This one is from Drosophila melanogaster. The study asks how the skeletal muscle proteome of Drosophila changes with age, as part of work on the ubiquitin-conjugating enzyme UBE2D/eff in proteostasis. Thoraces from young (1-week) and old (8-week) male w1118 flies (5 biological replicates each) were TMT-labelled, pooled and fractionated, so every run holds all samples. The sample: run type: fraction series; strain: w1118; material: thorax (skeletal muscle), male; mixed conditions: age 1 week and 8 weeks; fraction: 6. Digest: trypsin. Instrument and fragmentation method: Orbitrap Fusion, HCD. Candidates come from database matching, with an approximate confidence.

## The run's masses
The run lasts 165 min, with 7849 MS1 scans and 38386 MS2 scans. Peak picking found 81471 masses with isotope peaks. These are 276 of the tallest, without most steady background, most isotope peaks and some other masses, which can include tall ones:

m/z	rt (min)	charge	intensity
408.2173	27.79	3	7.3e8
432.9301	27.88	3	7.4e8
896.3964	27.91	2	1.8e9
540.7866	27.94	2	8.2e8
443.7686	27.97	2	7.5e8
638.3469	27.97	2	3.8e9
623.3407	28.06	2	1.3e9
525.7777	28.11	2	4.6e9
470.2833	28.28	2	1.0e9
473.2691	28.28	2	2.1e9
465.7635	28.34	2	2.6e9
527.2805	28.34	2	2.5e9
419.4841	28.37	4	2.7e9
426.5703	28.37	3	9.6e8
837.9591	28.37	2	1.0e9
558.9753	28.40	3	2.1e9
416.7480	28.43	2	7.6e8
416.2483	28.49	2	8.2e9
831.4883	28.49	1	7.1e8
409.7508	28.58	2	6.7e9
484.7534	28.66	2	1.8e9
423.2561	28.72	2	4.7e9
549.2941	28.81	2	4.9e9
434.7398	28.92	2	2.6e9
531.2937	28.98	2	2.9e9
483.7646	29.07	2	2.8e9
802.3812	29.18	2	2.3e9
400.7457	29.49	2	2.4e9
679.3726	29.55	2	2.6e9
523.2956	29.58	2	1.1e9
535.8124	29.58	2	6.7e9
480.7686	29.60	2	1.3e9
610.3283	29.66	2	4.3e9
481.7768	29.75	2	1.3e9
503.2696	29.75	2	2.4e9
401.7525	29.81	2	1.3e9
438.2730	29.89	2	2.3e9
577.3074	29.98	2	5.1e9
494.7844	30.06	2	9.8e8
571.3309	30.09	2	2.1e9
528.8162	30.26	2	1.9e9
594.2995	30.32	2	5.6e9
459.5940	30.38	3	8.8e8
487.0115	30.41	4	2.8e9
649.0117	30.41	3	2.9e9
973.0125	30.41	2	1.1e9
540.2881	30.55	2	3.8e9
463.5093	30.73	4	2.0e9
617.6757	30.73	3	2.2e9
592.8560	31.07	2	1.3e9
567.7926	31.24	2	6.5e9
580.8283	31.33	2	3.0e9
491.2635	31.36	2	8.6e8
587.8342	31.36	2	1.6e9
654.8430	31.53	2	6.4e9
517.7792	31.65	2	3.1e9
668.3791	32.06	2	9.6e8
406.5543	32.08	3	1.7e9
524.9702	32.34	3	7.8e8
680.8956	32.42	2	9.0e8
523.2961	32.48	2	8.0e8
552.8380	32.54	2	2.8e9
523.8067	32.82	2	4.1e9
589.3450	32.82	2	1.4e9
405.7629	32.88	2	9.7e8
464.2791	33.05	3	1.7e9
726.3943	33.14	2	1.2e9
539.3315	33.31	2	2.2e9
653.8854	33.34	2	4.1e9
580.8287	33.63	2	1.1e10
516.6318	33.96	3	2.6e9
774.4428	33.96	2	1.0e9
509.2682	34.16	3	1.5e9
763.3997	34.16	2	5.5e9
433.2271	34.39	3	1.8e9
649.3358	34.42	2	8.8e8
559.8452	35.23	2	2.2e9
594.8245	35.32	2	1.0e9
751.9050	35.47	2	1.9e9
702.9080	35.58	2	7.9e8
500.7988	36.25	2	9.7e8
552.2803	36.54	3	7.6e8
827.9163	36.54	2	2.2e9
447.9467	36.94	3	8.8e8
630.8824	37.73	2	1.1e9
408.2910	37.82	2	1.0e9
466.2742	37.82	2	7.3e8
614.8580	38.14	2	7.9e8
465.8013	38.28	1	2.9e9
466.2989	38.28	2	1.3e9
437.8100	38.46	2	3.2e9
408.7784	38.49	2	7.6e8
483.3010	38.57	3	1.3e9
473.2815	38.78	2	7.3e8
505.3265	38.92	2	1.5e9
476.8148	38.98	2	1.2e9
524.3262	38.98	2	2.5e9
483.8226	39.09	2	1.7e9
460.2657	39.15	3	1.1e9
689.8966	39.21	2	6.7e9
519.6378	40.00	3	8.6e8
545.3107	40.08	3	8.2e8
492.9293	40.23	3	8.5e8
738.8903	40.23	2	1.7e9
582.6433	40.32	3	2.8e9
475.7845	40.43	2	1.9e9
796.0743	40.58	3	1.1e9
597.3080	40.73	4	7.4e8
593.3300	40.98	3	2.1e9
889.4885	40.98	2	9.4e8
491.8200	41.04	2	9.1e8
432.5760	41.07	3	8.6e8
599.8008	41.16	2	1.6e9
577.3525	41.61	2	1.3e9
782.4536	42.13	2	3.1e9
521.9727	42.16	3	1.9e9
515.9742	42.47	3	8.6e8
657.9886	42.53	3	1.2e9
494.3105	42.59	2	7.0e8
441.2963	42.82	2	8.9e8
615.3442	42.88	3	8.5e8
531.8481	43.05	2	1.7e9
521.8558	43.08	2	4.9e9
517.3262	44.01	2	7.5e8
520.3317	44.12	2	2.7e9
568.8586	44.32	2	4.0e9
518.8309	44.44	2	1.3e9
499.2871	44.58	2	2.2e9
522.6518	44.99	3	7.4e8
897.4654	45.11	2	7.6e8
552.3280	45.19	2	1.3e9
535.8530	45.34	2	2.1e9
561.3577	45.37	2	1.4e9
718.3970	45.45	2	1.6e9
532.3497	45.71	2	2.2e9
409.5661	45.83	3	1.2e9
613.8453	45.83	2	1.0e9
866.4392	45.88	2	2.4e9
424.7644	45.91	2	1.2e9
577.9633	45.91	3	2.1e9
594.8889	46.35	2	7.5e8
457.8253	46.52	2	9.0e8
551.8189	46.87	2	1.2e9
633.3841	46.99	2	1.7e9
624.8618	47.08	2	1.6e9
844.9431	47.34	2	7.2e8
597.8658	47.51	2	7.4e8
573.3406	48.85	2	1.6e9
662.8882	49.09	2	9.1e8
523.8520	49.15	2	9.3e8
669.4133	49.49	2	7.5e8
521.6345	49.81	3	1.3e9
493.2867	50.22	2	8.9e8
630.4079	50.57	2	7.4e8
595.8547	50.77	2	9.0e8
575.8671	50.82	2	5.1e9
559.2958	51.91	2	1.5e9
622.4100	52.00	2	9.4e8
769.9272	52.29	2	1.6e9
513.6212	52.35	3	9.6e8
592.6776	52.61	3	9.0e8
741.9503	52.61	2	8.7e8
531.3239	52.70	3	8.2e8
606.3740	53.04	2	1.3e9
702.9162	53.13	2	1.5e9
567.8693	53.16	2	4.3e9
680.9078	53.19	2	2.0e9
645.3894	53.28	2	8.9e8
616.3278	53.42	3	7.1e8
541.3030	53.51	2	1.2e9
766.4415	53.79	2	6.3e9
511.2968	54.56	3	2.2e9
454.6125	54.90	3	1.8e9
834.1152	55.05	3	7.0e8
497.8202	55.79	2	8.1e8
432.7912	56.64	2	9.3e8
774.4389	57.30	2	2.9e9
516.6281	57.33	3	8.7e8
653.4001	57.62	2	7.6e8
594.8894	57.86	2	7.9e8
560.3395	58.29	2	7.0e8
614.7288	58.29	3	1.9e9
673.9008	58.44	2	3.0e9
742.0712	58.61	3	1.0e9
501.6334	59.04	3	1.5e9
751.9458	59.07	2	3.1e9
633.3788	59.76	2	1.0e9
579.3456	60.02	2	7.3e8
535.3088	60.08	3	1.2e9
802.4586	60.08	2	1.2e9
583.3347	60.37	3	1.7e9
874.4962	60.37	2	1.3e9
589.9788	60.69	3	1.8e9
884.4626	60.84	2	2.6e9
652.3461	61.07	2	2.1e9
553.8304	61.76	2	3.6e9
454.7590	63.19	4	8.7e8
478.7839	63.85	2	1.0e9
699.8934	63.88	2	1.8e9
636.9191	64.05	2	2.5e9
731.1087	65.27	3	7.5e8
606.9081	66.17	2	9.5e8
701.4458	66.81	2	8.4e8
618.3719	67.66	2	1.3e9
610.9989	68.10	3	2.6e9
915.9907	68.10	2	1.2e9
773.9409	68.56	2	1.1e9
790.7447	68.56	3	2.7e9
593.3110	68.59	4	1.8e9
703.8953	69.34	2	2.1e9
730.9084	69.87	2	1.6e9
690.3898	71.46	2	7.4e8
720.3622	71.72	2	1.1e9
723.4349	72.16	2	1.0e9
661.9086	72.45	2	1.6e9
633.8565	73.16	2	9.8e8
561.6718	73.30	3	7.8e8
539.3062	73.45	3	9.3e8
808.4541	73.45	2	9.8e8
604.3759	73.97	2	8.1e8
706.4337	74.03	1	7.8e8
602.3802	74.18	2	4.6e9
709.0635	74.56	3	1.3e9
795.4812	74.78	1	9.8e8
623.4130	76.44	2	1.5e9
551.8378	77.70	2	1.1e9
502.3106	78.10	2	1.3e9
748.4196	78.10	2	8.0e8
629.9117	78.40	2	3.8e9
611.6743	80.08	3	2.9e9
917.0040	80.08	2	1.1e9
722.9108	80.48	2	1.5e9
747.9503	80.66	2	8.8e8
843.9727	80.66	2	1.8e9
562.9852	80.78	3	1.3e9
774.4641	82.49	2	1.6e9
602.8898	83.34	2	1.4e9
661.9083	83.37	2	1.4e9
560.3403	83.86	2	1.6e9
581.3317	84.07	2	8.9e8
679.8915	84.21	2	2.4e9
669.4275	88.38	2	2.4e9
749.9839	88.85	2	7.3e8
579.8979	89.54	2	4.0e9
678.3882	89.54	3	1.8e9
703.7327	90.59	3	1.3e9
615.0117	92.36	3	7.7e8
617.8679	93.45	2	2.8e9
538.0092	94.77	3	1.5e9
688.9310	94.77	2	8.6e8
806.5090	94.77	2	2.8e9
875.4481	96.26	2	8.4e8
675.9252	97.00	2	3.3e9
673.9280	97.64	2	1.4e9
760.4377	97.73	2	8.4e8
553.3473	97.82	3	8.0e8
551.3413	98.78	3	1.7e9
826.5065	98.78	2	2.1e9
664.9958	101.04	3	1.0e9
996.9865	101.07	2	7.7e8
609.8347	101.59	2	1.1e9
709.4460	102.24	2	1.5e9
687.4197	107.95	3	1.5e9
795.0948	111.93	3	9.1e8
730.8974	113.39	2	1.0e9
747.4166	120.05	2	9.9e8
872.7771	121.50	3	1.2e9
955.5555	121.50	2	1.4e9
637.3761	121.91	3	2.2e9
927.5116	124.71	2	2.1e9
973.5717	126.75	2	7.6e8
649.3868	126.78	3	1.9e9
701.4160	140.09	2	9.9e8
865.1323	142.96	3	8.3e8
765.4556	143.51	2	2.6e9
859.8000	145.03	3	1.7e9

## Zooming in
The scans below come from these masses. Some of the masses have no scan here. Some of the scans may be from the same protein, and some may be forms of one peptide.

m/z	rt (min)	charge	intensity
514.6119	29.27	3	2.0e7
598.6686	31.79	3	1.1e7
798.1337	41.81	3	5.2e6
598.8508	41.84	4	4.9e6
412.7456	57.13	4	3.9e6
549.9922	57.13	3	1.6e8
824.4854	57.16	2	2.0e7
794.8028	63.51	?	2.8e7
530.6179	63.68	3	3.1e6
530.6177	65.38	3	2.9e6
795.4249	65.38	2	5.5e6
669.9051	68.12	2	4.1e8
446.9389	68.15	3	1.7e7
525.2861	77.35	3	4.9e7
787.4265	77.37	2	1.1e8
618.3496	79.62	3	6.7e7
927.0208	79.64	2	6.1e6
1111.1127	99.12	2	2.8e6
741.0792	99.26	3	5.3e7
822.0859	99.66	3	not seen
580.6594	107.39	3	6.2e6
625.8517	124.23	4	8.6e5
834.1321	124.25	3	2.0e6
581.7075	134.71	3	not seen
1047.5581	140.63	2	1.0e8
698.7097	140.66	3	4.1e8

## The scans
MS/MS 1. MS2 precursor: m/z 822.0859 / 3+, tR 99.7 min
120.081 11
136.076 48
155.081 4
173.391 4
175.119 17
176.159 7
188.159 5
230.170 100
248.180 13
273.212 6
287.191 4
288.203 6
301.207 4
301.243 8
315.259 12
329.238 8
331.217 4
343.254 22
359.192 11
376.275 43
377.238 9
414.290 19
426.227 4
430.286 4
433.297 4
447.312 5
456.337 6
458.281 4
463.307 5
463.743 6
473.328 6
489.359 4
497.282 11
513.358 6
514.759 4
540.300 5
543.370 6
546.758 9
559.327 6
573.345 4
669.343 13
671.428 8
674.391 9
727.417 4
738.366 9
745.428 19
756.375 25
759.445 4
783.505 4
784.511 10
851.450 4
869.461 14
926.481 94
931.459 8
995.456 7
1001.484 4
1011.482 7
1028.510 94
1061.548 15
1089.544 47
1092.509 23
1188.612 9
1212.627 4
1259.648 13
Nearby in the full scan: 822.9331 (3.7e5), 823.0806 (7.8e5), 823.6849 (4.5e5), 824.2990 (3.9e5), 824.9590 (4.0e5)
Top candidate: [+229.1629]-FYESLGYVAIPGNSNSM[+15.9949]TIR [secure]
Interpreted peaks:
- 120.081: F immonium
- 136.076: Y immonium
- 175.119: y1
- 230.170: cleaved tag
- 288.203: y2
- 377.238: b1
- 514.759: y10-CH4SO++
- 540.300: b2
- 546.758: y10++
- 669.343: b3
- 738.366: b4-H2O
- 756.375: b4
- 851.450: b5-H2O
- 869.461: b5
- 926.481: b6
- 931.459: y9-CH4SO
- 995.456: y9
- 1028.510: y10-CH4SO
- 1061.548: a7
- 1089.544: b7
- 1092.509: y10
- 1188.612: b8
- 1212.627: y12-CH4SO
- 1259.648: b9

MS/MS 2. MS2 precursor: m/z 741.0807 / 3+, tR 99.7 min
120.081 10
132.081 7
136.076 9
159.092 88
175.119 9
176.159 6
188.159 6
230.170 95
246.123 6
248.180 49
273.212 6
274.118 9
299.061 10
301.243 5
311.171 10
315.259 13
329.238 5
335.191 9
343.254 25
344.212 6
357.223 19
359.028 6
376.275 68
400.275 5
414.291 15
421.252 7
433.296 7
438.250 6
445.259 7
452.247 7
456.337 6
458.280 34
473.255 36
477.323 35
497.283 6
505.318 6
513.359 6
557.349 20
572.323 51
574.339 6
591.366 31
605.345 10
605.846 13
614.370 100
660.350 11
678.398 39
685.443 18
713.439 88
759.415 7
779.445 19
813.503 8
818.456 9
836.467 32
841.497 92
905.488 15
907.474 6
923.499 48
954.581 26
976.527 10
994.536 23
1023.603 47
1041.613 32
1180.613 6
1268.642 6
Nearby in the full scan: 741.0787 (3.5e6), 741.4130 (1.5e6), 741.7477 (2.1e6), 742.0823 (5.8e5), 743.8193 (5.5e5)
Top candidate: [+229.1629]-LDVGVQLSWASGTSNTK[+229.1629] [secure]
Interpreted peaks:
- 159.092: W immonium
- 230.170: cleaved tag
- 246.123: internal-SW-CO
- 274.118: internal-SW
- 315.259: a1
- 343.254: b1
- 376.275: y1
- 458.280: b2
- 477.323: y2
- 557.349: b3
- 574.339: y3-NH3
- 591.366: y3
- 614.370: b4
- 678.398: y4
- 685.443: a5
- 713.439: b5
- 779.445: y5
- 813.503: a6
- 818.456: y6-H2O
- 836.467: y6
- 841.497: b6
- 905.488: y7-H2O
- 923.499: y7
- 954.581: b7
- 976.527: y8-H2O
- 994.536: y8
- 1023.603: b8-H2O
- 1041.613: b8
- 1180.613: y9

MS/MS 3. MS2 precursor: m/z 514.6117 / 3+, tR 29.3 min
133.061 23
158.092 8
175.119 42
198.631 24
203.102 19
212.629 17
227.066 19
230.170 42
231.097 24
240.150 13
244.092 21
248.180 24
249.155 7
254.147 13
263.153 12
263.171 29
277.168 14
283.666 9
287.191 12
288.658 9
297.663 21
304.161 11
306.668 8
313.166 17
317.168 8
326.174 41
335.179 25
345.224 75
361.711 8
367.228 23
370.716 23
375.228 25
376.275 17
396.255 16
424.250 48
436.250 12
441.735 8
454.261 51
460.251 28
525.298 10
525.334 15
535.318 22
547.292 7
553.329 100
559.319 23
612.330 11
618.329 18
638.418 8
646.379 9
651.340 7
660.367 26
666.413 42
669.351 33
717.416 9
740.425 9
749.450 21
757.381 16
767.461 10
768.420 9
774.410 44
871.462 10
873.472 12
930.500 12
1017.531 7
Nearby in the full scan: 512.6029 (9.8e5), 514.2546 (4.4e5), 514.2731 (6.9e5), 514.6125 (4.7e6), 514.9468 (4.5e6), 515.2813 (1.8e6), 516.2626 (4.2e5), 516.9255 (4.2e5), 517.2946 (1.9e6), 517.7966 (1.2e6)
Top candidate: [+229.1629]-GHTSGVNTVDGIR [secure]
Interpreted peaks:
- 158.092: y1-NH3
- 175.119: y1
- 212.629: b2++
- 230.170: cleaved tag
- 254.147: b3-H2O++
- 263.153: b3++
- 287.191: b1
- 297.663: b4-H2O++
- 306.668: b4++
- 326.174: b5-H2O++
- 335.179: b5++
- 345.224: y3
- 396.255: a2
- 424.250: b2
- 441.735: b7++
- 460.251: y4
- 525.298: b3
- 559.319: y5
- 612.330: b4
- 651.340: b5-H2O
- 660.367: y6
- 669.351: b5
- 740.425: a6
- 757.381: y7-NH3
- 768.420: b6
- 774.410: y7
- 873.472: y8
- 930.500: y9
- 1017.531: y10

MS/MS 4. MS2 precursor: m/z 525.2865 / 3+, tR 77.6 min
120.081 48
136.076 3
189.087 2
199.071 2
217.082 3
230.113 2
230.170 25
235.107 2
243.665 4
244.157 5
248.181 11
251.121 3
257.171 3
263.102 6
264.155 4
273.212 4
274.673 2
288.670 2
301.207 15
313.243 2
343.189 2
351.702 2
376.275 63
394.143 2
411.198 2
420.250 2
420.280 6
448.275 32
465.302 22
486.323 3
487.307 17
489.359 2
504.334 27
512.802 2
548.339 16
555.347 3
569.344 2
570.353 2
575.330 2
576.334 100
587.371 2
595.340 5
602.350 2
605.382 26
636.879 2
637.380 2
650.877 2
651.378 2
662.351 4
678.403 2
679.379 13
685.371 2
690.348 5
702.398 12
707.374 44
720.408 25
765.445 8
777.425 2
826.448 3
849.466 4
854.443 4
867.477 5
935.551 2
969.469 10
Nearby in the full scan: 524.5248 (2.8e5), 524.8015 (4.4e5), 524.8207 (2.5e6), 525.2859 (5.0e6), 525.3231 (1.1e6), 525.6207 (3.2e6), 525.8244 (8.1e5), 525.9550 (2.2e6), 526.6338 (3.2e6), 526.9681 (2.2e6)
Top candidate: [+229.1629]-AFQMFDTQK[+229.1629] [secure]
Interpreted peaks:
- 120.081: F immonium
- 189.087: internal-DT-CO
- 199.071: internal-DT-H2O
- 217.082: internal-DT
- 230.113: internal-TQ
- 230.170: cleaved tag
- 235.107: internal-FD-CO
- 244.157: y2-NH3++
- 263.102: internal-FD
- 273.212: a1
- 301.207: b1
- 351.702: y4-H2O++
- 376.275: y1
- 394.143: internal-MFD
- 420.280: a2
- 448.275: b2
- 486.323: y2-H2O
- 487.307: y2-NH3
- 504.334: y2
- 548.339: a3
- 576.334: b3
- 587.371: y3-H2O
- 605.382: y3
- 679.379: a4
- 690.348: b4-NH3
- 702.398: y4-H2O
- 707.374: b4
- 720.408: y4
- 826.448: a5
- 849.466: y5-H2O
- 854.443: b5
- 867.477: y5
- 969.469: b6

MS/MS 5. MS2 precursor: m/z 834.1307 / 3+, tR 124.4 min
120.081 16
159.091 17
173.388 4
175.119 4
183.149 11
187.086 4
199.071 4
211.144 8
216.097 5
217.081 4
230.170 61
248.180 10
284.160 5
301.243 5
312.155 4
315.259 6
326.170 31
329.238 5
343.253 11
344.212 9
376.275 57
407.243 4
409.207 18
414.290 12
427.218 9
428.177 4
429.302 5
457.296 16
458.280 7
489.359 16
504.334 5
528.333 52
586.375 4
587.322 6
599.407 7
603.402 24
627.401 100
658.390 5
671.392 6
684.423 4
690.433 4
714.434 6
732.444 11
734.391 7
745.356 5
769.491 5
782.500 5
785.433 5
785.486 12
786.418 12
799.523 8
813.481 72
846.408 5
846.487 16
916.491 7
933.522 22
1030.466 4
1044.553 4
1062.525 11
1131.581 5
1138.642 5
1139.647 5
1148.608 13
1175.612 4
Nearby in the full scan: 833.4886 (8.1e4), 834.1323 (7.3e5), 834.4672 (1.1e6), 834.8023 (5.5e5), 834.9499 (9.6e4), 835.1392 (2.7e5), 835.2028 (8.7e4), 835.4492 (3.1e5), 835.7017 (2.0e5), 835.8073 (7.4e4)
Top candidate: [+229.1629]-NLAVWPLDTLSQSNENLK[+229.1629] [secure]
Interpreted peaks:
- 159.091: W immonium
- 183.149: internal-PL-CO
- 199.071: internal-DT-H2O
- 211.144: internal-PL
- 216.097: internal-SQ
- 217.081: internal-DT
- 230.170: cleaved tag
- 326.170: internal-PLD
- 344.212: b1
- 376.275: y1
- 427.218: internal-PLDT
- 429.302: a2
- 457.296: b2
- 489.359: y2
- 528.333: b3
- 586.375: y3-NH3
- 599.407: a4
- 603.402: y3
- 627.401: b4
- 714.434: y4-H2O
- 732.444: y4
- 785.486: a5
- 813.481: b5
- 846.487: y5
- 916.491: y6-NH3
- 933.522: y6
- 1044.553: y7-NH3
- 1131.581: y8-NH3
- 1138.642: b8
- 1139.647: b8 isotope
- 1148.608: y8

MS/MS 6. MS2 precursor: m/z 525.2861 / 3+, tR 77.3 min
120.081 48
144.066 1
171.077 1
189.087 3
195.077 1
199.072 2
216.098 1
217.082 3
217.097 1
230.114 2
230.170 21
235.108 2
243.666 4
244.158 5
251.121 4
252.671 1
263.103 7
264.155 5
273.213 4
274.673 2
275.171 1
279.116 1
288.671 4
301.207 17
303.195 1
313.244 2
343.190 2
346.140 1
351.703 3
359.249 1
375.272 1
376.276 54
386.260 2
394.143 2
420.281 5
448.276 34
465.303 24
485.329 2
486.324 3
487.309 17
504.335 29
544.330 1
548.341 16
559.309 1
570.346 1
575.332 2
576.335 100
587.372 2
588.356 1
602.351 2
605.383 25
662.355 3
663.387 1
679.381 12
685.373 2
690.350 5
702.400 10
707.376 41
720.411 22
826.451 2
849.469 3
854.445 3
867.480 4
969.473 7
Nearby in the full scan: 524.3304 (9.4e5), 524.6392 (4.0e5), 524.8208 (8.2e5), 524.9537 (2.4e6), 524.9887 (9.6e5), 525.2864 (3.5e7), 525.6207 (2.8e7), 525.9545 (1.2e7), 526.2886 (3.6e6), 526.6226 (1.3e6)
The same precursor as scan 4 and at about the same time. Shared peaks include that scan's b4, b5, b6, y1, y2, y3, y4 and y5.
Top candidate: [+229.1629]-AFQMFDTQK[+229.1629] [secure]
Interpreted peaks:
- 120.081: F immonium
- 189.087: internal-DT-CO
- 199.072: internal-DT-H2O
- 217.082: internal-DT
- 230.114: internal-TQ
- 230.170: cleaved tag
- 235.108: internal-FD-CO
- 244.158: y2-NH3++
- 251.121: internal-MF-CO
- 252.671: y2++
- 263.103: internal-FD
- 273.213: a1
- 279.116: internal-MF
- 301.207: b1
- 303.195: y3++
- 351.703: y4-H2O++
- 359.249: y1-NH3
- 376.276: y1
- 394.143: internal-MFD
- 420.281: a2
- 448.276: b2
- 486.324: y2-H2O
- 487.309: y2-NH3
- 504.335: y2
- 548.341: a3
- 559.309: b3-NH3
- 576.335: b3
- 587.372: y3-H2O
- 588.356: y3-NH3
- 605.383: y3
- 679.381: a4
- 690.350: b4-NH3
- 702.400: y4-H2O
- 707.376: b4
- 720.411: y4
- 826.451: a5
- 849.469: y5-H2O
- 854.445: b5
- 867.480: y5
- 969.473: b6

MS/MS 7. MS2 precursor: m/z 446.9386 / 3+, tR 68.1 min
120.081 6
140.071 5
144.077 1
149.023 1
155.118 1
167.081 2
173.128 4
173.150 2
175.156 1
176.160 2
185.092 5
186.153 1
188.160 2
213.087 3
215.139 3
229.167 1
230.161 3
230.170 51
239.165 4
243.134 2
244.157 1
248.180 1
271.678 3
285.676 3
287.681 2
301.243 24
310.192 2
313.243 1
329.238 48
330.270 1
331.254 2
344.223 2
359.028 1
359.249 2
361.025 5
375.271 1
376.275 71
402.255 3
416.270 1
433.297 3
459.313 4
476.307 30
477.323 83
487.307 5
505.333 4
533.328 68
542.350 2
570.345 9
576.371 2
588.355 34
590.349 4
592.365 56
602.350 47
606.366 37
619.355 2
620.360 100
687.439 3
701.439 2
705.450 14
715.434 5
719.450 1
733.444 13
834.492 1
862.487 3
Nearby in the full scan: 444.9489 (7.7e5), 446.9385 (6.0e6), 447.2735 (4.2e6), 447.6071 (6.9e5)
Top candidate: [+229.1629]-VFGSLETK[+229.1629] [secure]
Interpreted peaks:
- 120.081: F immonium
- 215.139: internal-LE-CO
- 230.161: y2-H2O++
- 230.170: cleaved tag
- 239.165: y2++
- 243.134: internal-LE
- 301.243: a1
- 329.238: b1
- 359.249: y1-NH3
- 376.275: y1
- 459.313: y2-H2O
- 476.307: b2
- 477.323: y2
- 505.333: a3
- 533.328: b3
- 588.355: y3-H2O
- 592.365: a4
- 602.350: b4-H2O
- 606.366: y3
- 620.360: b4
- 701.439: y4-H2O
- 705.450: a5
- 715.434: b5-H2O
- 719.450: y4
- 733.444: b5
- 834.492: a6
- 862.487: b6

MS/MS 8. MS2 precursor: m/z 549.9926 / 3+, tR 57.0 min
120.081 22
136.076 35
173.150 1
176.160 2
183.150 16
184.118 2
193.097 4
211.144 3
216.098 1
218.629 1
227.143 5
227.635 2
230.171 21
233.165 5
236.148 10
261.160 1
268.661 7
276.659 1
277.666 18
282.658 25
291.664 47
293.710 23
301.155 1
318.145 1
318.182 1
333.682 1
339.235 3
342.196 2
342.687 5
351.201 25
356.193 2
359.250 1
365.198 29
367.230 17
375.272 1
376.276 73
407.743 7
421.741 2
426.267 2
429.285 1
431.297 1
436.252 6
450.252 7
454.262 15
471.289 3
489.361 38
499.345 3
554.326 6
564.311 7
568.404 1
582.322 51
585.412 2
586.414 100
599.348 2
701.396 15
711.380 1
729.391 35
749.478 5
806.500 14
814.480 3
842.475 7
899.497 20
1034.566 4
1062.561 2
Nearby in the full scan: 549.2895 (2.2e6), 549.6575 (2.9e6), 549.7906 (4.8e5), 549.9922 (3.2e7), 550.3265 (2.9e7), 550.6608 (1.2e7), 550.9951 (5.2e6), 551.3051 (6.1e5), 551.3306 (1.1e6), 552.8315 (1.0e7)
Top candidate: [+229.1629]-HSQFIGYPIK[+229.1629] [secure]
Interpreted peaks:
- 120.081: F immonium
- 136.076: Y immonium
- 183.150: internal-PI-CO
- 184.118: b1++
- 211.144: internal-PI
- 216.098: internal-SQ
- 218.629: b2-H2O++
- 227.635: b2++
- 230.171: cleaved tag
- 233.165: internal-FI-CO
- 261.160: internal-FI
- 282.658: b3-H2O++
- 291.664: b3++
- 293.710: y3++
- 318.145: internal-GYP
- 318.182: internal-FIG
- 339.235: a1
- 356.193: b4-H2O++
- 359.250: y1-NH3
- 365.198: b4++
- 367.230: b1
- 376.276: y1
- 421.741: b5++
- 426.267: a2
- 436.252: b2-H2O
- 450.252: b6++
- 454.262: b2
- 489.361: y2
- 554.326: a3
- 564.311: b3-H2O
- 568.404: y3-H2O
- 582.322: b3
- 586.414: y3
- 701.396: a4
- 711.380: b4-H2O
- 729.391: b4
- 749.478: y4
- 806.500: y5
- 814.480: a5
- 842.475: b5
- 899.497: b6
- 1034.566: a7
- 1062.561: b7

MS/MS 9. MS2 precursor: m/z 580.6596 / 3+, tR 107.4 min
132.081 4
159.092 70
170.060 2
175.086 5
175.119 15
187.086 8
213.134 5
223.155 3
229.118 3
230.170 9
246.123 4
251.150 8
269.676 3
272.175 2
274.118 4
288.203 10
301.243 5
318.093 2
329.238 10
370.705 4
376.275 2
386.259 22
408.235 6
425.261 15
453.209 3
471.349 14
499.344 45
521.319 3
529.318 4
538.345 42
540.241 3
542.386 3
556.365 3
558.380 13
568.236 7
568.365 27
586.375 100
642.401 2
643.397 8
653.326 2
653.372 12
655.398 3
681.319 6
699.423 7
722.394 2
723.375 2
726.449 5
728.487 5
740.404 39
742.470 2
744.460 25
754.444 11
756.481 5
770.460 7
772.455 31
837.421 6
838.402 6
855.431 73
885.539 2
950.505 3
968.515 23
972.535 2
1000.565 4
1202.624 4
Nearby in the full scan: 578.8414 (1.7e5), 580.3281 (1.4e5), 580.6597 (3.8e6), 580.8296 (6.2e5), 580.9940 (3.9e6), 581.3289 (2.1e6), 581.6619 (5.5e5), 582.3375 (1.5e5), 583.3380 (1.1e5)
Top candidate: [+229.1629]-VGLSWLDSDLHLR [secure]
Interpreted peaks:
- 159.092: W immonium
- 175.119: y1
- 213.134: y3++
- 223.155: internal-LH-CO
- 229.118: internal-LD
- 230.170: cleaved tag
- 246.123: internal-SW-CO
- 251.150: internal-LH
- 269.676: y4++
- 274.118: internal-SW
- 288.203: y2
- 301.243: a1
- 318.093: internal-DSD
- 329.238: b1
- 370.705: y6++
- 386.259: b2
- 408.235: y3-NH3
- 425.261: y3
- 453.209: internal-SDLH
- 471.349: a3
- 499.344: b3
- 521.319: y4-NH3
- 538.345: y4
- 558.380: a4
- 568.365: b4-H2O
- 586.375: b4
- 653.372: y5
- 722.394: y6-H2O
- 723.375: y6-NH3
- 740.404: y6
- 744.460: a5
- 754.444: b5-H2O
- 772.455: b5
- 837.421: y7-H2O
- 838.402: y7-NH3
- 855.431: y7
- 885.539: b6
- 950.505: y8-H2O
- 968.515: y8
- 1000.565: b7
- 1202.624: b9

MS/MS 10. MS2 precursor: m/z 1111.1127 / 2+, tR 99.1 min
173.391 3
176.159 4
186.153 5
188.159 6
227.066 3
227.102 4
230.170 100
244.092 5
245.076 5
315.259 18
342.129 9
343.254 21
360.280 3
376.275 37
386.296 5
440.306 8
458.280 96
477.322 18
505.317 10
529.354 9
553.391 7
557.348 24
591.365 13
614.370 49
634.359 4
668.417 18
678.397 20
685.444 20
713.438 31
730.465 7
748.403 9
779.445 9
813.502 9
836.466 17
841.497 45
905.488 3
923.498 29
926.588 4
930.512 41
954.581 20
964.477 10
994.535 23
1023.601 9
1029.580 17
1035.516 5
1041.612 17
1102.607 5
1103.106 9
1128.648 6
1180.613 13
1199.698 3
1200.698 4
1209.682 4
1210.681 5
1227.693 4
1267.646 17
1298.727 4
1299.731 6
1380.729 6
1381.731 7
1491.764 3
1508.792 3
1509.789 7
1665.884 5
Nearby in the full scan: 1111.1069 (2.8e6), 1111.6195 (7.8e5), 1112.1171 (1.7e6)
The same neutral mass as scan 2, at another charge. Recurring here: that scan's y2, y3, y4, y5, y6, y7, y8 and y9.
Top candidate: [+229.1629]-LDVGVQLSWASGTSNTK[+229.1629] [secure]
Interpreted peaks:
- 230.170: cleaved tag
- 315.259: a1
- 343.254: b1
- 376.275: y1
- 458.280: b2
- 477.322: y2
- 529.354: a3
- 557.348: b3
- 591.365: y3
- 614.370: b4
- 678.397: y4
- 685.444: a5
- 713.438: b5
- 779.445: y5
- 813.502: a6
- 836.466: y6
- 841.497: b6
- 905.488: y7-H2O
- 923.498: y7
- 926.588: a7
- 954.581: b7
- 994.535: y8
- 1023.601: b8-H2O
- 1041.612: b8
- 1102.607: precursor-NH3++
- 1103.106: precursor-NH3++ isotope
- 1180.613: y9
- 1199.698: a9
- 1200.698: a9 isotope
- 1209.682: b9-H2O
- 1210.681: b9-H2O isotope
- 1227.693: b9
- 1267.646: y10
- 1298.727: b10
- 1299.731: b10 isotope
- 1380.729: y11
- 1381.731: y11 isotope
- 1491.764: y12-NH3
- 1508.792: y12

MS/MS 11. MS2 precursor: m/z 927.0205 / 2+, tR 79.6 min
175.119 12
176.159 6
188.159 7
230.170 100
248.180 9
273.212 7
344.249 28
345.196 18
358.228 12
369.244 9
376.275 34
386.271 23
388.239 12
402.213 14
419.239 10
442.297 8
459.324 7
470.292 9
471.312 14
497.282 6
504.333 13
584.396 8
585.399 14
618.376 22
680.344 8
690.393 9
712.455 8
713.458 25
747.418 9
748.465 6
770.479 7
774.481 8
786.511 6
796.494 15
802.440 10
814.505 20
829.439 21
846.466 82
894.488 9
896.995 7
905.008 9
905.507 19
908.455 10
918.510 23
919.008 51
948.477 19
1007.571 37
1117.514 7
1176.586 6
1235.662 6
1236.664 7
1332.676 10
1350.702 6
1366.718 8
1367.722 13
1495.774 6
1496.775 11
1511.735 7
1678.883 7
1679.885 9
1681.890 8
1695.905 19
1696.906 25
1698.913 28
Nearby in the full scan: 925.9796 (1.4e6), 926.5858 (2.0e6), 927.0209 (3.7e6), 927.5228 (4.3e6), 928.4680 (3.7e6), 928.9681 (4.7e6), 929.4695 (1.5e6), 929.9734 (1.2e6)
Top candidate: [+229.1629]-RTPFDLFENQK[+229.1629] [secure]
Interpreted peaks:
- 230.170: cleaved tag
- 376.275: y1
- 386.271: b1
- 459.324: a2
- 470.292: b2-NH3
- 504.333: y2
- 618.376: y3
- 747.418: y4
- 829.439: b5-NH3
- 846.466: b5
- 894.488: y5
- 918.510: precursor-NH3++
- 919.008: precursor-NH3++ isotope
- 1007.571: y6
- 1235.662: b8
- 1236.664: b8 isotope
- 1332.676: b9-NH3
- 1366.718: y9

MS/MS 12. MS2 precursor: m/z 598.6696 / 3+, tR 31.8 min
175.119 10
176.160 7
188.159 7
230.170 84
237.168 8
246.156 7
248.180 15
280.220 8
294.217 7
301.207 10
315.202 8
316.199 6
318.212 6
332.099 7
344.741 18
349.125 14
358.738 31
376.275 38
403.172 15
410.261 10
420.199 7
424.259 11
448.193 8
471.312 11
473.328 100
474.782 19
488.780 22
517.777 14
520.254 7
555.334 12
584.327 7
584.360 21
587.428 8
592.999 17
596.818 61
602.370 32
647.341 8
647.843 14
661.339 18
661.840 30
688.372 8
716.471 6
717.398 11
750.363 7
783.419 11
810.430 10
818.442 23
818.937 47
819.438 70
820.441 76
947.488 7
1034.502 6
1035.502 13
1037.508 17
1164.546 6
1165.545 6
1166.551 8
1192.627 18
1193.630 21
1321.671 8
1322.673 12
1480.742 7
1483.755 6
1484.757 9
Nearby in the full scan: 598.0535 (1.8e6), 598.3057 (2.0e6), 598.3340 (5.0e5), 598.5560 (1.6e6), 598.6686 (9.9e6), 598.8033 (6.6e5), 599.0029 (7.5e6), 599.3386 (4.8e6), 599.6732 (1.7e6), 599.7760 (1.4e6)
Top candidate: [+229.1629]-K[+229.1629]EMETDEPK[+229.1629] [secure]
Interpreted peaks:
- 230.170: cleaved tag
- 237.168: y2++
- 294.217: b1++
- 358.738: b2++
- 376.275: y1
- 424.259: b3++
- 473.328: y2
- 488.780: b4++
- 584.360: y3-H2O
- 587.428: b1
- 596.818: b6++
- 602.370: y3
- 661.339: b7++
- 716.471: b2
- 717.398: y4
- 818.442: y5
- 947.488: y6
- 1192.627: b6
- 1193.630: b6 isotope
- 1321.671: b7
- 1322.673: b7 isotope

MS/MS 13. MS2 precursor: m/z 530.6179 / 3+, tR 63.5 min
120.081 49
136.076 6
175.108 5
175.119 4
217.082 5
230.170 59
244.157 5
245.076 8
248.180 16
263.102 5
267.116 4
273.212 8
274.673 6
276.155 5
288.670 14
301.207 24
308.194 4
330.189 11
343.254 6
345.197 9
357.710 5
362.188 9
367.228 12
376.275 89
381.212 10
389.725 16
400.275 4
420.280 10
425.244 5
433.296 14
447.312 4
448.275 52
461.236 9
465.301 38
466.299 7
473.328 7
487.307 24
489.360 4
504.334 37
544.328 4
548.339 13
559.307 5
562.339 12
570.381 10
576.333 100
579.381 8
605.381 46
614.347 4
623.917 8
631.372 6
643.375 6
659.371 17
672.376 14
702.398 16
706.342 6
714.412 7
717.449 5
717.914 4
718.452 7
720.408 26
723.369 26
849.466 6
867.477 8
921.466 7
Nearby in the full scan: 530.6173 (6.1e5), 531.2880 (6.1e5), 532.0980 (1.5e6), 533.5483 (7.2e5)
Against scan 4, the neutral mass is about 15.99 Da heavier. The peaks in common include that scan's b1, b2, b3, y1, y2, y3, y4 and y5. Shifted by that mass: that scan's b4 to 723.369.
Top candidate: [+229.1629]-AFQM[+15.9949]FDTQK[+229.1629] [secure]
Interpreted peaks:
- 120.081: F immonium
- 217.082: internal-DT
- 230.170: cleaved tag
- 244.157: y2-NH3++
- 263.102: internal-FD
- 273.212: a1
- 301.207: b1
- 376.275: y1
- 420.280: a2
- 448.275: b2
- 487.307: y2-NH3
- 504.334: y2
- 548.339: a3
- 559.307: b3-NH3
- 576.333: b3
- 605.381: y3
- 659.371: b4-CH4SO
- 702.398: y4-H2O
- 706.342: b4-NH3
- 720.408: y4
- 723.369: b4
- 849.466: y5-H2O
- 867.477: y5
- 921.466: b6-CH4SO

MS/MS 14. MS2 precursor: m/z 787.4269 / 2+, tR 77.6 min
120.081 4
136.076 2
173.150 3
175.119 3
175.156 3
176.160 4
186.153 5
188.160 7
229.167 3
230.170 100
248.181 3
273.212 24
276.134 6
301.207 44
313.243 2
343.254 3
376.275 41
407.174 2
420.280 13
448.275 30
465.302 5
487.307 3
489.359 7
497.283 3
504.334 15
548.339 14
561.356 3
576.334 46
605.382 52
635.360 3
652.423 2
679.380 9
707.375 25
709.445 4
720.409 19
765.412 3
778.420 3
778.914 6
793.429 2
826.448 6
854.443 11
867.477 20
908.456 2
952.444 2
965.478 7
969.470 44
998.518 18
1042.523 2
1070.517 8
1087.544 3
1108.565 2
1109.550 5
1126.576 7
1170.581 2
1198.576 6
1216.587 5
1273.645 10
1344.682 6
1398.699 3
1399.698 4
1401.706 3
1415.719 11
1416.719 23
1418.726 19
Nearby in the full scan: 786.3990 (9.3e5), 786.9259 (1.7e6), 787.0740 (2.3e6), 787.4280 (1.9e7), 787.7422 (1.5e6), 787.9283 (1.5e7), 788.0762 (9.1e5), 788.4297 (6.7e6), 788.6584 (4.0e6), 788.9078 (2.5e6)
Same neutral mass as scan 4, at another charge and at about the same time. Shared peaks include scan 4's b4, b5, b6, y1, y2, y3, y4 and y5.
Top candidate: [+229.1629]-AFQMFDTQK[+229.1629] [secure]
Interpreted peaks:
- 120.081: F immonium
- 230.170: cleaved tag
- 273.212: a1
- 276.134: internal-FQ
- 301.207: b1
- 376.275: y1
- 407.174: internal-FQM
- 420.280: a2
- 448.275: b2
- 487.307: y2-NH3
- 504.334: y2
- 548.339: a3
- 576.334: b3
- 605.382: y3
- 679.380: a4
- 707.375: b4
- 720.409: y4
- 778.420: precursor-H2O++
- 778.914: precursor-NH3++
- 826.448: a5
- 854.443: b5
- 867.477: y5
- 952.444: b6-NH3
- 969.470: b6
- 998.518: y6
- 1042.523: a7
- 1070.517: b7
- 1108.565: y7-H2O
- 1109.550: y7-NH3
- 1126.576: y7
- 1170.581: a8
- 1198.576: b8
- 1273.645: y8

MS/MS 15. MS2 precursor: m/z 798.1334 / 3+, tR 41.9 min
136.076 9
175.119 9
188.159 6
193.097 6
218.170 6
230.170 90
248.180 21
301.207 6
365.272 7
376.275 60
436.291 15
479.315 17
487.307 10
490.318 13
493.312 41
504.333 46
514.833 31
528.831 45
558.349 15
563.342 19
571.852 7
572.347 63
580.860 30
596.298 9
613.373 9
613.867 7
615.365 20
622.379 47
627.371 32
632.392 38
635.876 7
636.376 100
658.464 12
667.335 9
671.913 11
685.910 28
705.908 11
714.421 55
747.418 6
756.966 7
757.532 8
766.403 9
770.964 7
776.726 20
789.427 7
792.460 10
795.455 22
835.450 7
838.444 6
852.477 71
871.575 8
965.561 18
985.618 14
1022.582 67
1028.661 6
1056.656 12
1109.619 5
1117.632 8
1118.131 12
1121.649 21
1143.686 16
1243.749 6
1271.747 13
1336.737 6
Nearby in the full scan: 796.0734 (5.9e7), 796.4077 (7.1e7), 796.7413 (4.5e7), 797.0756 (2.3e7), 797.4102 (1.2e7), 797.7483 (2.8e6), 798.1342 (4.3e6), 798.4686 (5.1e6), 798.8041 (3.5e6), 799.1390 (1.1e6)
Top candidate: [+229.1629]-AK[+229.1629]VNNASQVGLGYQQK[+229.1629] [secure]
Interpreted peaks:
- 136.076: Y immonium
- 230.170: cleaved tag
- 301.207: b1
- 376.275: y1
- 436.291: b4++
- 487.307: y2-NH3
- 493.312: b5++
- 504.333: y2
- 528.831: b6++
- 563.342: b7-H2O++
- 572.347: b7++
- 615.365: y3-NH3
- 627.371: b8-H2O++
- 632.392: y3
- 636.376: b8++
- 658.464: b2
- 685.910: b9++
- 705.908: b10-NH3++
- 714.421: b10++
- 757.532: b3
- 770.964: b11++
- 792.460: precursor-NH3+++
- 795.455: y4
- 835.450: y5-NH3
- 852.477: y5
- 871.575: b4
- 965.561: y6
- 985.618: b5
- 1022.582: y7
- 1028.661: a6
- 1056.656: b6
- 1121.649: y8
- 1143.686: b7
- 1243.749: a8
- 1271.747: b8
- 1336.737: y10

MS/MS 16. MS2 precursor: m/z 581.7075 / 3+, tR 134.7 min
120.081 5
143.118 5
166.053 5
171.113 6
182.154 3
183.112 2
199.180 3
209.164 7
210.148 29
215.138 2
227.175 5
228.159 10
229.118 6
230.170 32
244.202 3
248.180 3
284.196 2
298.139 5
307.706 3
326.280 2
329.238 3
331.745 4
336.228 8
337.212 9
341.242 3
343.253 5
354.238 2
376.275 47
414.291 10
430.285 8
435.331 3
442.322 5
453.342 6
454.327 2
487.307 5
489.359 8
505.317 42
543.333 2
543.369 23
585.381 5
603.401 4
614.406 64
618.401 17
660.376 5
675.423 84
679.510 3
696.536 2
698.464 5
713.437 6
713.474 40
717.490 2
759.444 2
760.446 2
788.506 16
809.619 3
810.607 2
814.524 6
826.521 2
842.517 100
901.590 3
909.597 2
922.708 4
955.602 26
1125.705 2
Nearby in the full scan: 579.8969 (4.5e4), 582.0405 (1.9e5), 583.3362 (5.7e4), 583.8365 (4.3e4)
Top candidate: [+229.1629]-SLIAVELIGLEK[+229.1629] [secure]
Interpreted peaks:
- 143.118: internal-AV-CO
- 171.113: internal-AV
- 199.180: internal-LI-CO
- 227.175: internal-LI
- 229.118: internal-VE
- 230.170: cleaved tag
- 284.196: internal-IAV
- 376.275: y1
- 430.285: b2
- 487.307: y2-H2O
- 505.317: y2
- 543.369: b3
- 614.406: b4
- 618.401: y3
- 675.423: y4
- 713.474: b5
- 788.506: y5
- 814.524: a6
- 842.517: b6
- 901.590: y6
- 955.602: b7
- 1125.705: b9

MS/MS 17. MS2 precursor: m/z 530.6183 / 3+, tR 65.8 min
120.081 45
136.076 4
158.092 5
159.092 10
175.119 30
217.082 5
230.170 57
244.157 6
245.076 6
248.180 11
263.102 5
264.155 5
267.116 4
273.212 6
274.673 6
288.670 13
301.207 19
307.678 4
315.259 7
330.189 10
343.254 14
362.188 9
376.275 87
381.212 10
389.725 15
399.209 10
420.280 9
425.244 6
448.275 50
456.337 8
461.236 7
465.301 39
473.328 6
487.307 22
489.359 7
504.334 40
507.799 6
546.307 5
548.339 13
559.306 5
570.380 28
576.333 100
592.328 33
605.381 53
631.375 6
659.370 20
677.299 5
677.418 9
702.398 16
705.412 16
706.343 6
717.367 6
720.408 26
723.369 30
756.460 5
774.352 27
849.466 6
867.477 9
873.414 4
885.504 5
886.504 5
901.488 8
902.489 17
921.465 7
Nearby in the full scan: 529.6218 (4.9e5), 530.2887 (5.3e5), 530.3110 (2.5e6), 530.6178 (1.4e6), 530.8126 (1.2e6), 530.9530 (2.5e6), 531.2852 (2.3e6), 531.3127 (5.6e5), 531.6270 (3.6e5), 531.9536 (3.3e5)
Same precursor as scan 13, but 2 min later. The peaks in common include scan 13's b2, b3, b4, y1, y2, y3, y4 and y5.
Top candidate: [+229.1629]-AFQM[+15.9949]FDTQK[+229.1629] [secure]
Interpreted peaks:
- 120.081: F immonium
- 217.082: internal-DT
- 230.170: cleaved tag
- 244.157: y2-NH3++
- 263.102: internal-FD
- 273.212: a1
- 301.207: b1
- 376.275: y1
- 420.280: a2
- 448.275: b2
- 487.307: y2-NH3
- 504.334: y2
- 548.339: a3
- 559.306: b3-NH3
- 576.333: b3
- 605.381: y3
- 659.370: b4-CH4SO
- 702.398: y4-H2O
- 706.343: b4-NH3
- 720.408: y4
- 723.369: b4
- 849.466: y5-H2O
- 867.477: y5
- 921.465: b6-CH4SO

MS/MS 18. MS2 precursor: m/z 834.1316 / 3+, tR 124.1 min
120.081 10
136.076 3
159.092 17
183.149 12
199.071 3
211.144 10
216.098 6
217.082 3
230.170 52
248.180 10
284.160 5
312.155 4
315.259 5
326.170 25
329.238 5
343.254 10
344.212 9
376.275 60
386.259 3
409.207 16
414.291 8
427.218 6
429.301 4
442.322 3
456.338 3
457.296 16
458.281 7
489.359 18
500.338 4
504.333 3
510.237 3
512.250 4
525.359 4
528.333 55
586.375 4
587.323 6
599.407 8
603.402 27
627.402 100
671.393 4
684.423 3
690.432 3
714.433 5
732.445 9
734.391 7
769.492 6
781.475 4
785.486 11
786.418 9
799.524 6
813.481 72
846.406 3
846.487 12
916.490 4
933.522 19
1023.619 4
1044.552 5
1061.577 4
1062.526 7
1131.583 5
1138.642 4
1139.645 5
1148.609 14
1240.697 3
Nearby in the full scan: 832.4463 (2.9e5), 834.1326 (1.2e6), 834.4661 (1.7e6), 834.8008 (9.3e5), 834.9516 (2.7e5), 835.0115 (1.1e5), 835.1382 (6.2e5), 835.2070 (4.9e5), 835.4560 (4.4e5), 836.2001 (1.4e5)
Same precursor as scan 5 and at about the same time. Shared peaks include scan 5's b8, y1, y2, y3, y4, y5, y6 and y8.
Top candidate: [+229.1629]-NLAVWPLDTLSQSNENLK[+229.1629] [secure]
Interpreted peaks:
- 159.092: W immonium
- 183.149: internal-PL-CO
- 199.071: internal-DT-H2O
- 211.144: internal-PL
- 216.098: internal-SQ
- 217.082: internal-DT
- 230.170: cleaved tag
- 326.170: internal-PLD
- 344.212: b1
- 376.275: y1
- 427.218: internal-PLDT
- 429.301: a2
- 457.296: b2
- 489.359: y2
- 500.338: a3
- 512.250: internal-WPLD
- 528.333: b3
- 586.375: y3-NH3
- 599.407: a4
- 603.402: y3
- 627.402: b4
- 714.433: y4-H2O
- 732.445: y4
- 785.486: a5
- 813.481: b5
- 846.487: y5
- 916.490: y6-NH3
- 933.522: y6
- 1023.619: b7
- 1044.552: y7-NH3
- 1061.577: y7
- 1131.583: y8-NH3
- 1138.642: b8
- 1139.645: b8 isotope
- 1148.609: y8

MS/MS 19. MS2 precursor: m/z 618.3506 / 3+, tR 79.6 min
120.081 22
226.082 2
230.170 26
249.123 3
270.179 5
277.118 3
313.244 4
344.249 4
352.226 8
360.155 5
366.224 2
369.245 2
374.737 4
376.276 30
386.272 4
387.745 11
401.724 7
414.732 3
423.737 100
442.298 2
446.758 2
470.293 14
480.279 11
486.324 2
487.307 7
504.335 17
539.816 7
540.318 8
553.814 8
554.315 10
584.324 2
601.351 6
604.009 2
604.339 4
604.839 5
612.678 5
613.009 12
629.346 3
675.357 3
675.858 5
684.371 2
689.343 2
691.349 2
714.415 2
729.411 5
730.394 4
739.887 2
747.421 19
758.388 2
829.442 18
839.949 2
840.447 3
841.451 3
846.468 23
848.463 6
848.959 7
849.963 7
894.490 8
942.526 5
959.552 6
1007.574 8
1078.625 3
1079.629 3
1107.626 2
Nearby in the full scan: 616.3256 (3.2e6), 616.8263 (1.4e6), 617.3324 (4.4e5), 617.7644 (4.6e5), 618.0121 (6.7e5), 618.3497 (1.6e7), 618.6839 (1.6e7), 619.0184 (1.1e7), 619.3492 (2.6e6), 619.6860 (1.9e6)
The same neutral mass as scan 11, at another charge and at about the same time. Recurring here: that scan's b1, b5, y1, y2, y4, y5 and y6.
Top candidate: [+229.1629]-RTPFDLFENQK[+229.1629] [secure]
Interpreted peaks:
- 120.081: F immonium
- 230.170: cleaved tag
- 249.123: internal-FE-CO
- 277.118: internal-FE
- 360.155: internal-PFD
- 366.224: b4++
- 376.276: y1
- 386.272: b1
- 414.732: b5-H2O++
- 423.737: b5++
- 470.293: b2-NH3
- 480.279: b6++
- 486.324: y2-H2O
- 487.307: y2-NH3
- 504.335: y2
- 553.814: b7++
- 554.315: b7++ isotope
- 601.351: y3-NH3
- 612.678: precursor-NH3+++
- 675.357: b9++
- 714.415: b4-NH3
- 729.411: y4-H2O
- 730.394: y4-NH3
- 747.421: y4
- 829.442: b5-NH3
- 846.468: b5
- 894.490: y5
- 942.526: b6-NH3
- 959.552: b6
- 1007.574: y6

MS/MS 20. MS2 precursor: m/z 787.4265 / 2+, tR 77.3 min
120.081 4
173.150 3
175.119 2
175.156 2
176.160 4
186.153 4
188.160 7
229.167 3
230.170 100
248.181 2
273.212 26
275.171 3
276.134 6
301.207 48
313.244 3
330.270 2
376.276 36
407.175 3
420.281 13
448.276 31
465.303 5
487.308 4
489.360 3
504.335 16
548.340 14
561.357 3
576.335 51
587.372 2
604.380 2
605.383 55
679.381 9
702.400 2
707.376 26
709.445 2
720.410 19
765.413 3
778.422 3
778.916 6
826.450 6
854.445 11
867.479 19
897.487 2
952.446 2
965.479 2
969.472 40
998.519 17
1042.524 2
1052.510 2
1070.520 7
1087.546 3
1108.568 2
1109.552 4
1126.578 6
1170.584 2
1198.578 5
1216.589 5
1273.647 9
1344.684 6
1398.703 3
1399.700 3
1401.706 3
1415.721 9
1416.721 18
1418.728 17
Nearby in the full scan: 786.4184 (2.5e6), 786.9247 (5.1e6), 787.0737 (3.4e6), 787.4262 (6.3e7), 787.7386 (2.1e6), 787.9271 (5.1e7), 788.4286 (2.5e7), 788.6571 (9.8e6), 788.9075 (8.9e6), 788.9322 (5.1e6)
The same neutral mass as scan 4, at another charge and at about the same time. Recurring here: that scan's b4, b5, b6, y1, y2, y3, y4 and y5.
Top candidate: [+229.1629]-AFQMFDTQK[+229.1629] [secure]
Interpreted peaks:
- 120.081: F immonium
- 230.170: cleaved tag
- 273.212: a1
- 276.134: internal-FQ
- 301.207: b1
- 376.276: y1
- 407.175: internal-FQM
- 420.281: a2
- 448.276: b2
- 487.308: y2-NH3
- 504.335: y2
- 548.340: a3
- 576.335: b3
- 587.372: y3-H2O
- 605.383: y3
- 679.381: a4
- 702.400: y4-H2O
- 707.376: b4
- 720.410: y4
- 778.422: precursor-H2O++
- 778.916: precursor-NH3++
- 826.450: a5
- 854.445: b5
- 867.479: y5
- 952.446: b6-NH3
- 969.472: b6
- 998.519: y6
- 1042.524: a7
- 1052.510: b7-H2O
- 1070.520: b7
- 1108.568: y7-H2O
- 1109.552: y7-NH3
- 1126.578: y7
- 1170.584: a8
- 1198.578: b8
- 1273.647: y8

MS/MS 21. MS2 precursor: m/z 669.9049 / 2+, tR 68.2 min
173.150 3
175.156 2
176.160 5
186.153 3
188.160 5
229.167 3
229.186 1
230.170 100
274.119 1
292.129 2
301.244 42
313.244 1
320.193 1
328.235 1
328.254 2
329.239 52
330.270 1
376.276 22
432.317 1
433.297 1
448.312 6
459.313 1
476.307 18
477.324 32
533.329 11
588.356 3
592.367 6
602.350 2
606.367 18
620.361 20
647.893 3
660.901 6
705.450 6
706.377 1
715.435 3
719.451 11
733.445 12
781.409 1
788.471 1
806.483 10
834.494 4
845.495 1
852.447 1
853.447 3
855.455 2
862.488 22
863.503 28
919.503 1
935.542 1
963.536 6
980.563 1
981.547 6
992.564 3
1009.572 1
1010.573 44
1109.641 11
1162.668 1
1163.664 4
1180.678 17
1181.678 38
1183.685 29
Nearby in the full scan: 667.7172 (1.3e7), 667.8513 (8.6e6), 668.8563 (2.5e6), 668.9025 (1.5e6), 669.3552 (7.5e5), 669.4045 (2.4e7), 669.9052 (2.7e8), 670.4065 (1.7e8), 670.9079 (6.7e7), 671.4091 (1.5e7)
Same neutral mass as scan 7, at another charge and at about the same time. Shared peaks include scan 7's b3, b4, b5, b6, y1, y2, y3 and y4.
Top candidate: [+229.1629]-VFGSLETK[+229.1629] [secure]
Interpreted peaks:
- 230.170: cleaved tag
- 274.119: internal-FGS-H2O
- 292.129: internal-FGS
- 301.244: a1
- 329.239: b1
- 376.276: y1
- 448.312: a2
- 459.313: y2-H2O
- 476.307: b2
- 477.324: y2
- 533.329: b3
- 588.356: y3-H2O
- 592.367: a4
- 602.350: b4-H2O
- 606.367: y3
- 620.361: b4
- 660.901: precursor-H2O++
- 705.450: a5
- 715.435: b5-H2O
- 719.451: y4
- 733.445: b5
- 788.471: y5-H2O
- 806.483: y5
- 834.494: a6
- 845.495: y6-H2O
- 862.488: b6
- 863.503: y6
- 935.542: a7
- 963.536: b7
- 992.564: y7-H2O
- 1010.573: y7

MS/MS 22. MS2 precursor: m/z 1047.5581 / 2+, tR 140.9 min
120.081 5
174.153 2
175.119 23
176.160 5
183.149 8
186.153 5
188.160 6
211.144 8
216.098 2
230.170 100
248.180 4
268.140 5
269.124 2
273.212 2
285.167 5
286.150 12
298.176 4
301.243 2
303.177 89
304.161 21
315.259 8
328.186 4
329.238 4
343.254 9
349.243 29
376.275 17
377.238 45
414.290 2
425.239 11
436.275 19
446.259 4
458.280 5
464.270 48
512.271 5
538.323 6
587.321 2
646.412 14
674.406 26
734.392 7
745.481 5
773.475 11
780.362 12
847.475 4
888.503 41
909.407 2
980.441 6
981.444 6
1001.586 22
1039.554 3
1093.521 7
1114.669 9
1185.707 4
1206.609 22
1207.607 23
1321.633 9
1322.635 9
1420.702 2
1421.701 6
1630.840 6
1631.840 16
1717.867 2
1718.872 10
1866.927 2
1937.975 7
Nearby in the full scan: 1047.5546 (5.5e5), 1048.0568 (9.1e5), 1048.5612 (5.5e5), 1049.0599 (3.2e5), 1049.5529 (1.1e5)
Top candidate: [+229.1629]-FSPLVDLIAETNFDQR [secure]
Interpreted peaks:
- 120.081: F immonium
- 175.119: y1
- 183.149: internal-PL-CO
- 211.144: internal-PL
- 216.098: internal-TN
- 230.170: cleaved tag
- 285.167: y2-H2O
- 286.150: y2-NH3
- 298.176: internal-SPL
- 303.177: y2
- 328.186: internal-LVD
- 349.243: a1
- 377.238: b1
- 425.239: internal-PLVD
- 436.275: a2
- 446.259: b2-H2O
- 464.270: b2
- 538.323: internal-PLVDL
- 646.412: a4
- 674.406: b4
- 745.481: a5
- 773.475: b5
- 780.362: y6
- 888.503: b6
- 909.407: y7
- 980.441: y8
- 981.444: y8 isotope
- 1001.586: b7
- 1093.521: y9
- 1114.669: b8
- 1185.707: b9
- 1206.609: y10
- 1207.607: y10 isotope
- 1321.633: y11
- 1322.635: y11 isotope
- 1420.702: y12
- 1630.840: y14
- 1717.867: y15

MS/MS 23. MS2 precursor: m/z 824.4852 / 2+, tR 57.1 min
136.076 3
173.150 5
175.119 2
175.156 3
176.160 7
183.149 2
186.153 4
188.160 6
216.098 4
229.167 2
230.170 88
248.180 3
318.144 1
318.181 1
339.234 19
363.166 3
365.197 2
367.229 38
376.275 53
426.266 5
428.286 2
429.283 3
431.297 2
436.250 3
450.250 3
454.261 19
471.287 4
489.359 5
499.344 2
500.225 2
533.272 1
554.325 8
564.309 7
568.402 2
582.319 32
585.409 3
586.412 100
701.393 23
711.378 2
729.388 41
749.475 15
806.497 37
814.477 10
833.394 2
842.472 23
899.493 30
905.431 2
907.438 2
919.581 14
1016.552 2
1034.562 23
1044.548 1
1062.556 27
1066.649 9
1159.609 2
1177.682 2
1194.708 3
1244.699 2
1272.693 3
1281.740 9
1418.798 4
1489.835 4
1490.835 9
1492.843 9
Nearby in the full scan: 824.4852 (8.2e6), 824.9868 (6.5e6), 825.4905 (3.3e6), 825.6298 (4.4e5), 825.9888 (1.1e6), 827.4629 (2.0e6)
The same neutral mass as scan 8, at another charge and at about the same time. The peaks in common include that scan's b6, b6++, b7, y1, y2, y3, y4 and y5.
Top candidate: [+229.1629]-HSQFIGYPIK[+229.1629] [secure]
Interpreted peaks:
- 136.076: Y immonium
- 216.098: internal-SQ
- 230.170: cleaved tag
- 318.144: internal-GYP
- 318.181: internal-FIG
- 339.234: a1
- 363.166: internal-SQF
- 367.229: b1
- 376.275: y1
- 426.266: a2
- 436.250: b2-H2O
- 450.250: b6++
- 454.261: b2
- 489.359: y2
- 554.325: a3
- 564.309: b3-H2O
- 568.402: y3-H2O
- 582.319: b3
- 586.412: y3
- 701.393: a4
- 711.378: b4-H2O
- 729.388: b4
- 749.475: y4
- 806.497: y5
- 814.477: a5
- 842.472: b5
- 899.493: b6
- 919.581: y6
- 1034.562: a7
- 1044.548: b7-H2O
- 1062.556: b7
- 1066.649: y7
- 1159.609: b8
- 1177.682: y8-NH3
- 1194.708: y8
- 1244.699: a9
- 1272.693: b9
- 1281.740: y9

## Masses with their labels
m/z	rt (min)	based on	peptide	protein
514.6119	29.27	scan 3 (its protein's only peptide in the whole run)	[+229.1629]-GHTSGVNTVDGIR	Elp2 (rests on one peptide)
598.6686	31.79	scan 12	[+229.1629]-K[+229.1629]EMETDEPK[+229.1629]	Hsp83
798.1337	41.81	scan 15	[+229.1629]-AK[+229.1629]VNNASQVGLGYQQK[+229.1629]	porin
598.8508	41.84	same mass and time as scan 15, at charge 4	[+229.1629]-AK[+229.1629]VNNASQVGLGYQQK[+229.1629]	porin
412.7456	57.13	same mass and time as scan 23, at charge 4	[+229.1629]-HSQFIGYPIK[+229.1629]	Hsp83
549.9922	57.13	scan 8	[+229.1629]-HSQFIGYPIK[+229.1629]	Hsp83
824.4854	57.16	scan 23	[+229.1629]-HSQFIGYPIK[+229.1629]	Hsp83
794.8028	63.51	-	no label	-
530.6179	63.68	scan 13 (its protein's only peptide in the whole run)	[+229.1629]-AFQM[+15.9949]FDTQK[+229.1629]	TpnC25D (rests on one peptide)
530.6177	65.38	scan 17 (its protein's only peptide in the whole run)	[+229.1629]-AFQM[+15.9949]FDTQK[+229.1629]	TpnC25D (rests on one peptide)
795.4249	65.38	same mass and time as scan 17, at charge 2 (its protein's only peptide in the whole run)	[+229.1629]-AFQM[+15.9949]FDTQK[+229.1629]	TpnC25D (rests on one peptide)
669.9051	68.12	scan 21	[+229.1629]-VFGSLETK[+229.1629]	porin
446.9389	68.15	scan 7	[+229.1629]-VFGSLETK[+229.1629]	porin
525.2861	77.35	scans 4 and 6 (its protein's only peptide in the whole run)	[+229.1629]-AFQMFDTQK[+229.1629]	TpnC25D (rests on one peptide)
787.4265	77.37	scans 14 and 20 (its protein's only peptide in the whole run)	[+229.1629]-AFQMFDTQK[+229.1629]	TpnC25D (rests on one peptide)
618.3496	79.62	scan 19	[+229.1629]-RTPFDLFENQK[+229.1629]	Hsp83
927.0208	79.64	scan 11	[+229.1629]-RTPFDLFENQK[+229.1629]	Hsp83
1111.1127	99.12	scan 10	[+229.1629]-LDVGVQLSWASGTSNTK[+229.1629]	porin
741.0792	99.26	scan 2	[+229.1629]-LDVGVQLSWASGTSNTK[+229.1629]	porin
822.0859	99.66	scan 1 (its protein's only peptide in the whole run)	[+229.1629]-FYESLGYVAIPGNSNSM[+15.9949]TIR	Gnpnat (rests on one peptide)
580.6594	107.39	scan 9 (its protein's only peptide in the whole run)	[+229.1629]-VGLSWLDSDLHLR	Uncharacterized protein, isoform C (E1JGL8) (rests on one peptide)
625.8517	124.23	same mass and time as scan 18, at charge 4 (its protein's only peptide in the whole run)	[+229.1629]-NLAVWPLDTLSQSNENLK[+229.1629]	CG33108 (rests on one peptide)
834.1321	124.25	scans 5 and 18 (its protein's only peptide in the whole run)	[+229.1629]-NLAVWPLDTLSQSNENLK[+229.1629]	CG33108 (rests on one peptide)
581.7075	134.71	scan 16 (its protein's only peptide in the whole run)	[+229.1629]-SLIAVELIGLEK[+229.1629]	SD10469p (Q7K1L4) (rests on one peptide)
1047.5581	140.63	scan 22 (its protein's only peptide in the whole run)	[+229.1629]-FSPLVDLIAETNFDQR	Pfk (rests on one peptide)
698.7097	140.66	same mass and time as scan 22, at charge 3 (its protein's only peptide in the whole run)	[+229.1629]-FSPLVDLIAETNFDQR	Pfk (rests on one peptide)

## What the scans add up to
- Scans 2, 7, 10, 15 and 21: 3 peptides of Voltage-dependent anion-selective channel (porin, Q94920). These scans cover residues 53-60, 201-217 and 234-249 of its 282 residues.
- Scans 8, 11, 12, 19 and 23: 3 peptides of Heat shock protein 83 (Hsp83, P02828). These scans cover residues 198-207, 234-242 and 331-341 of its 717 residues.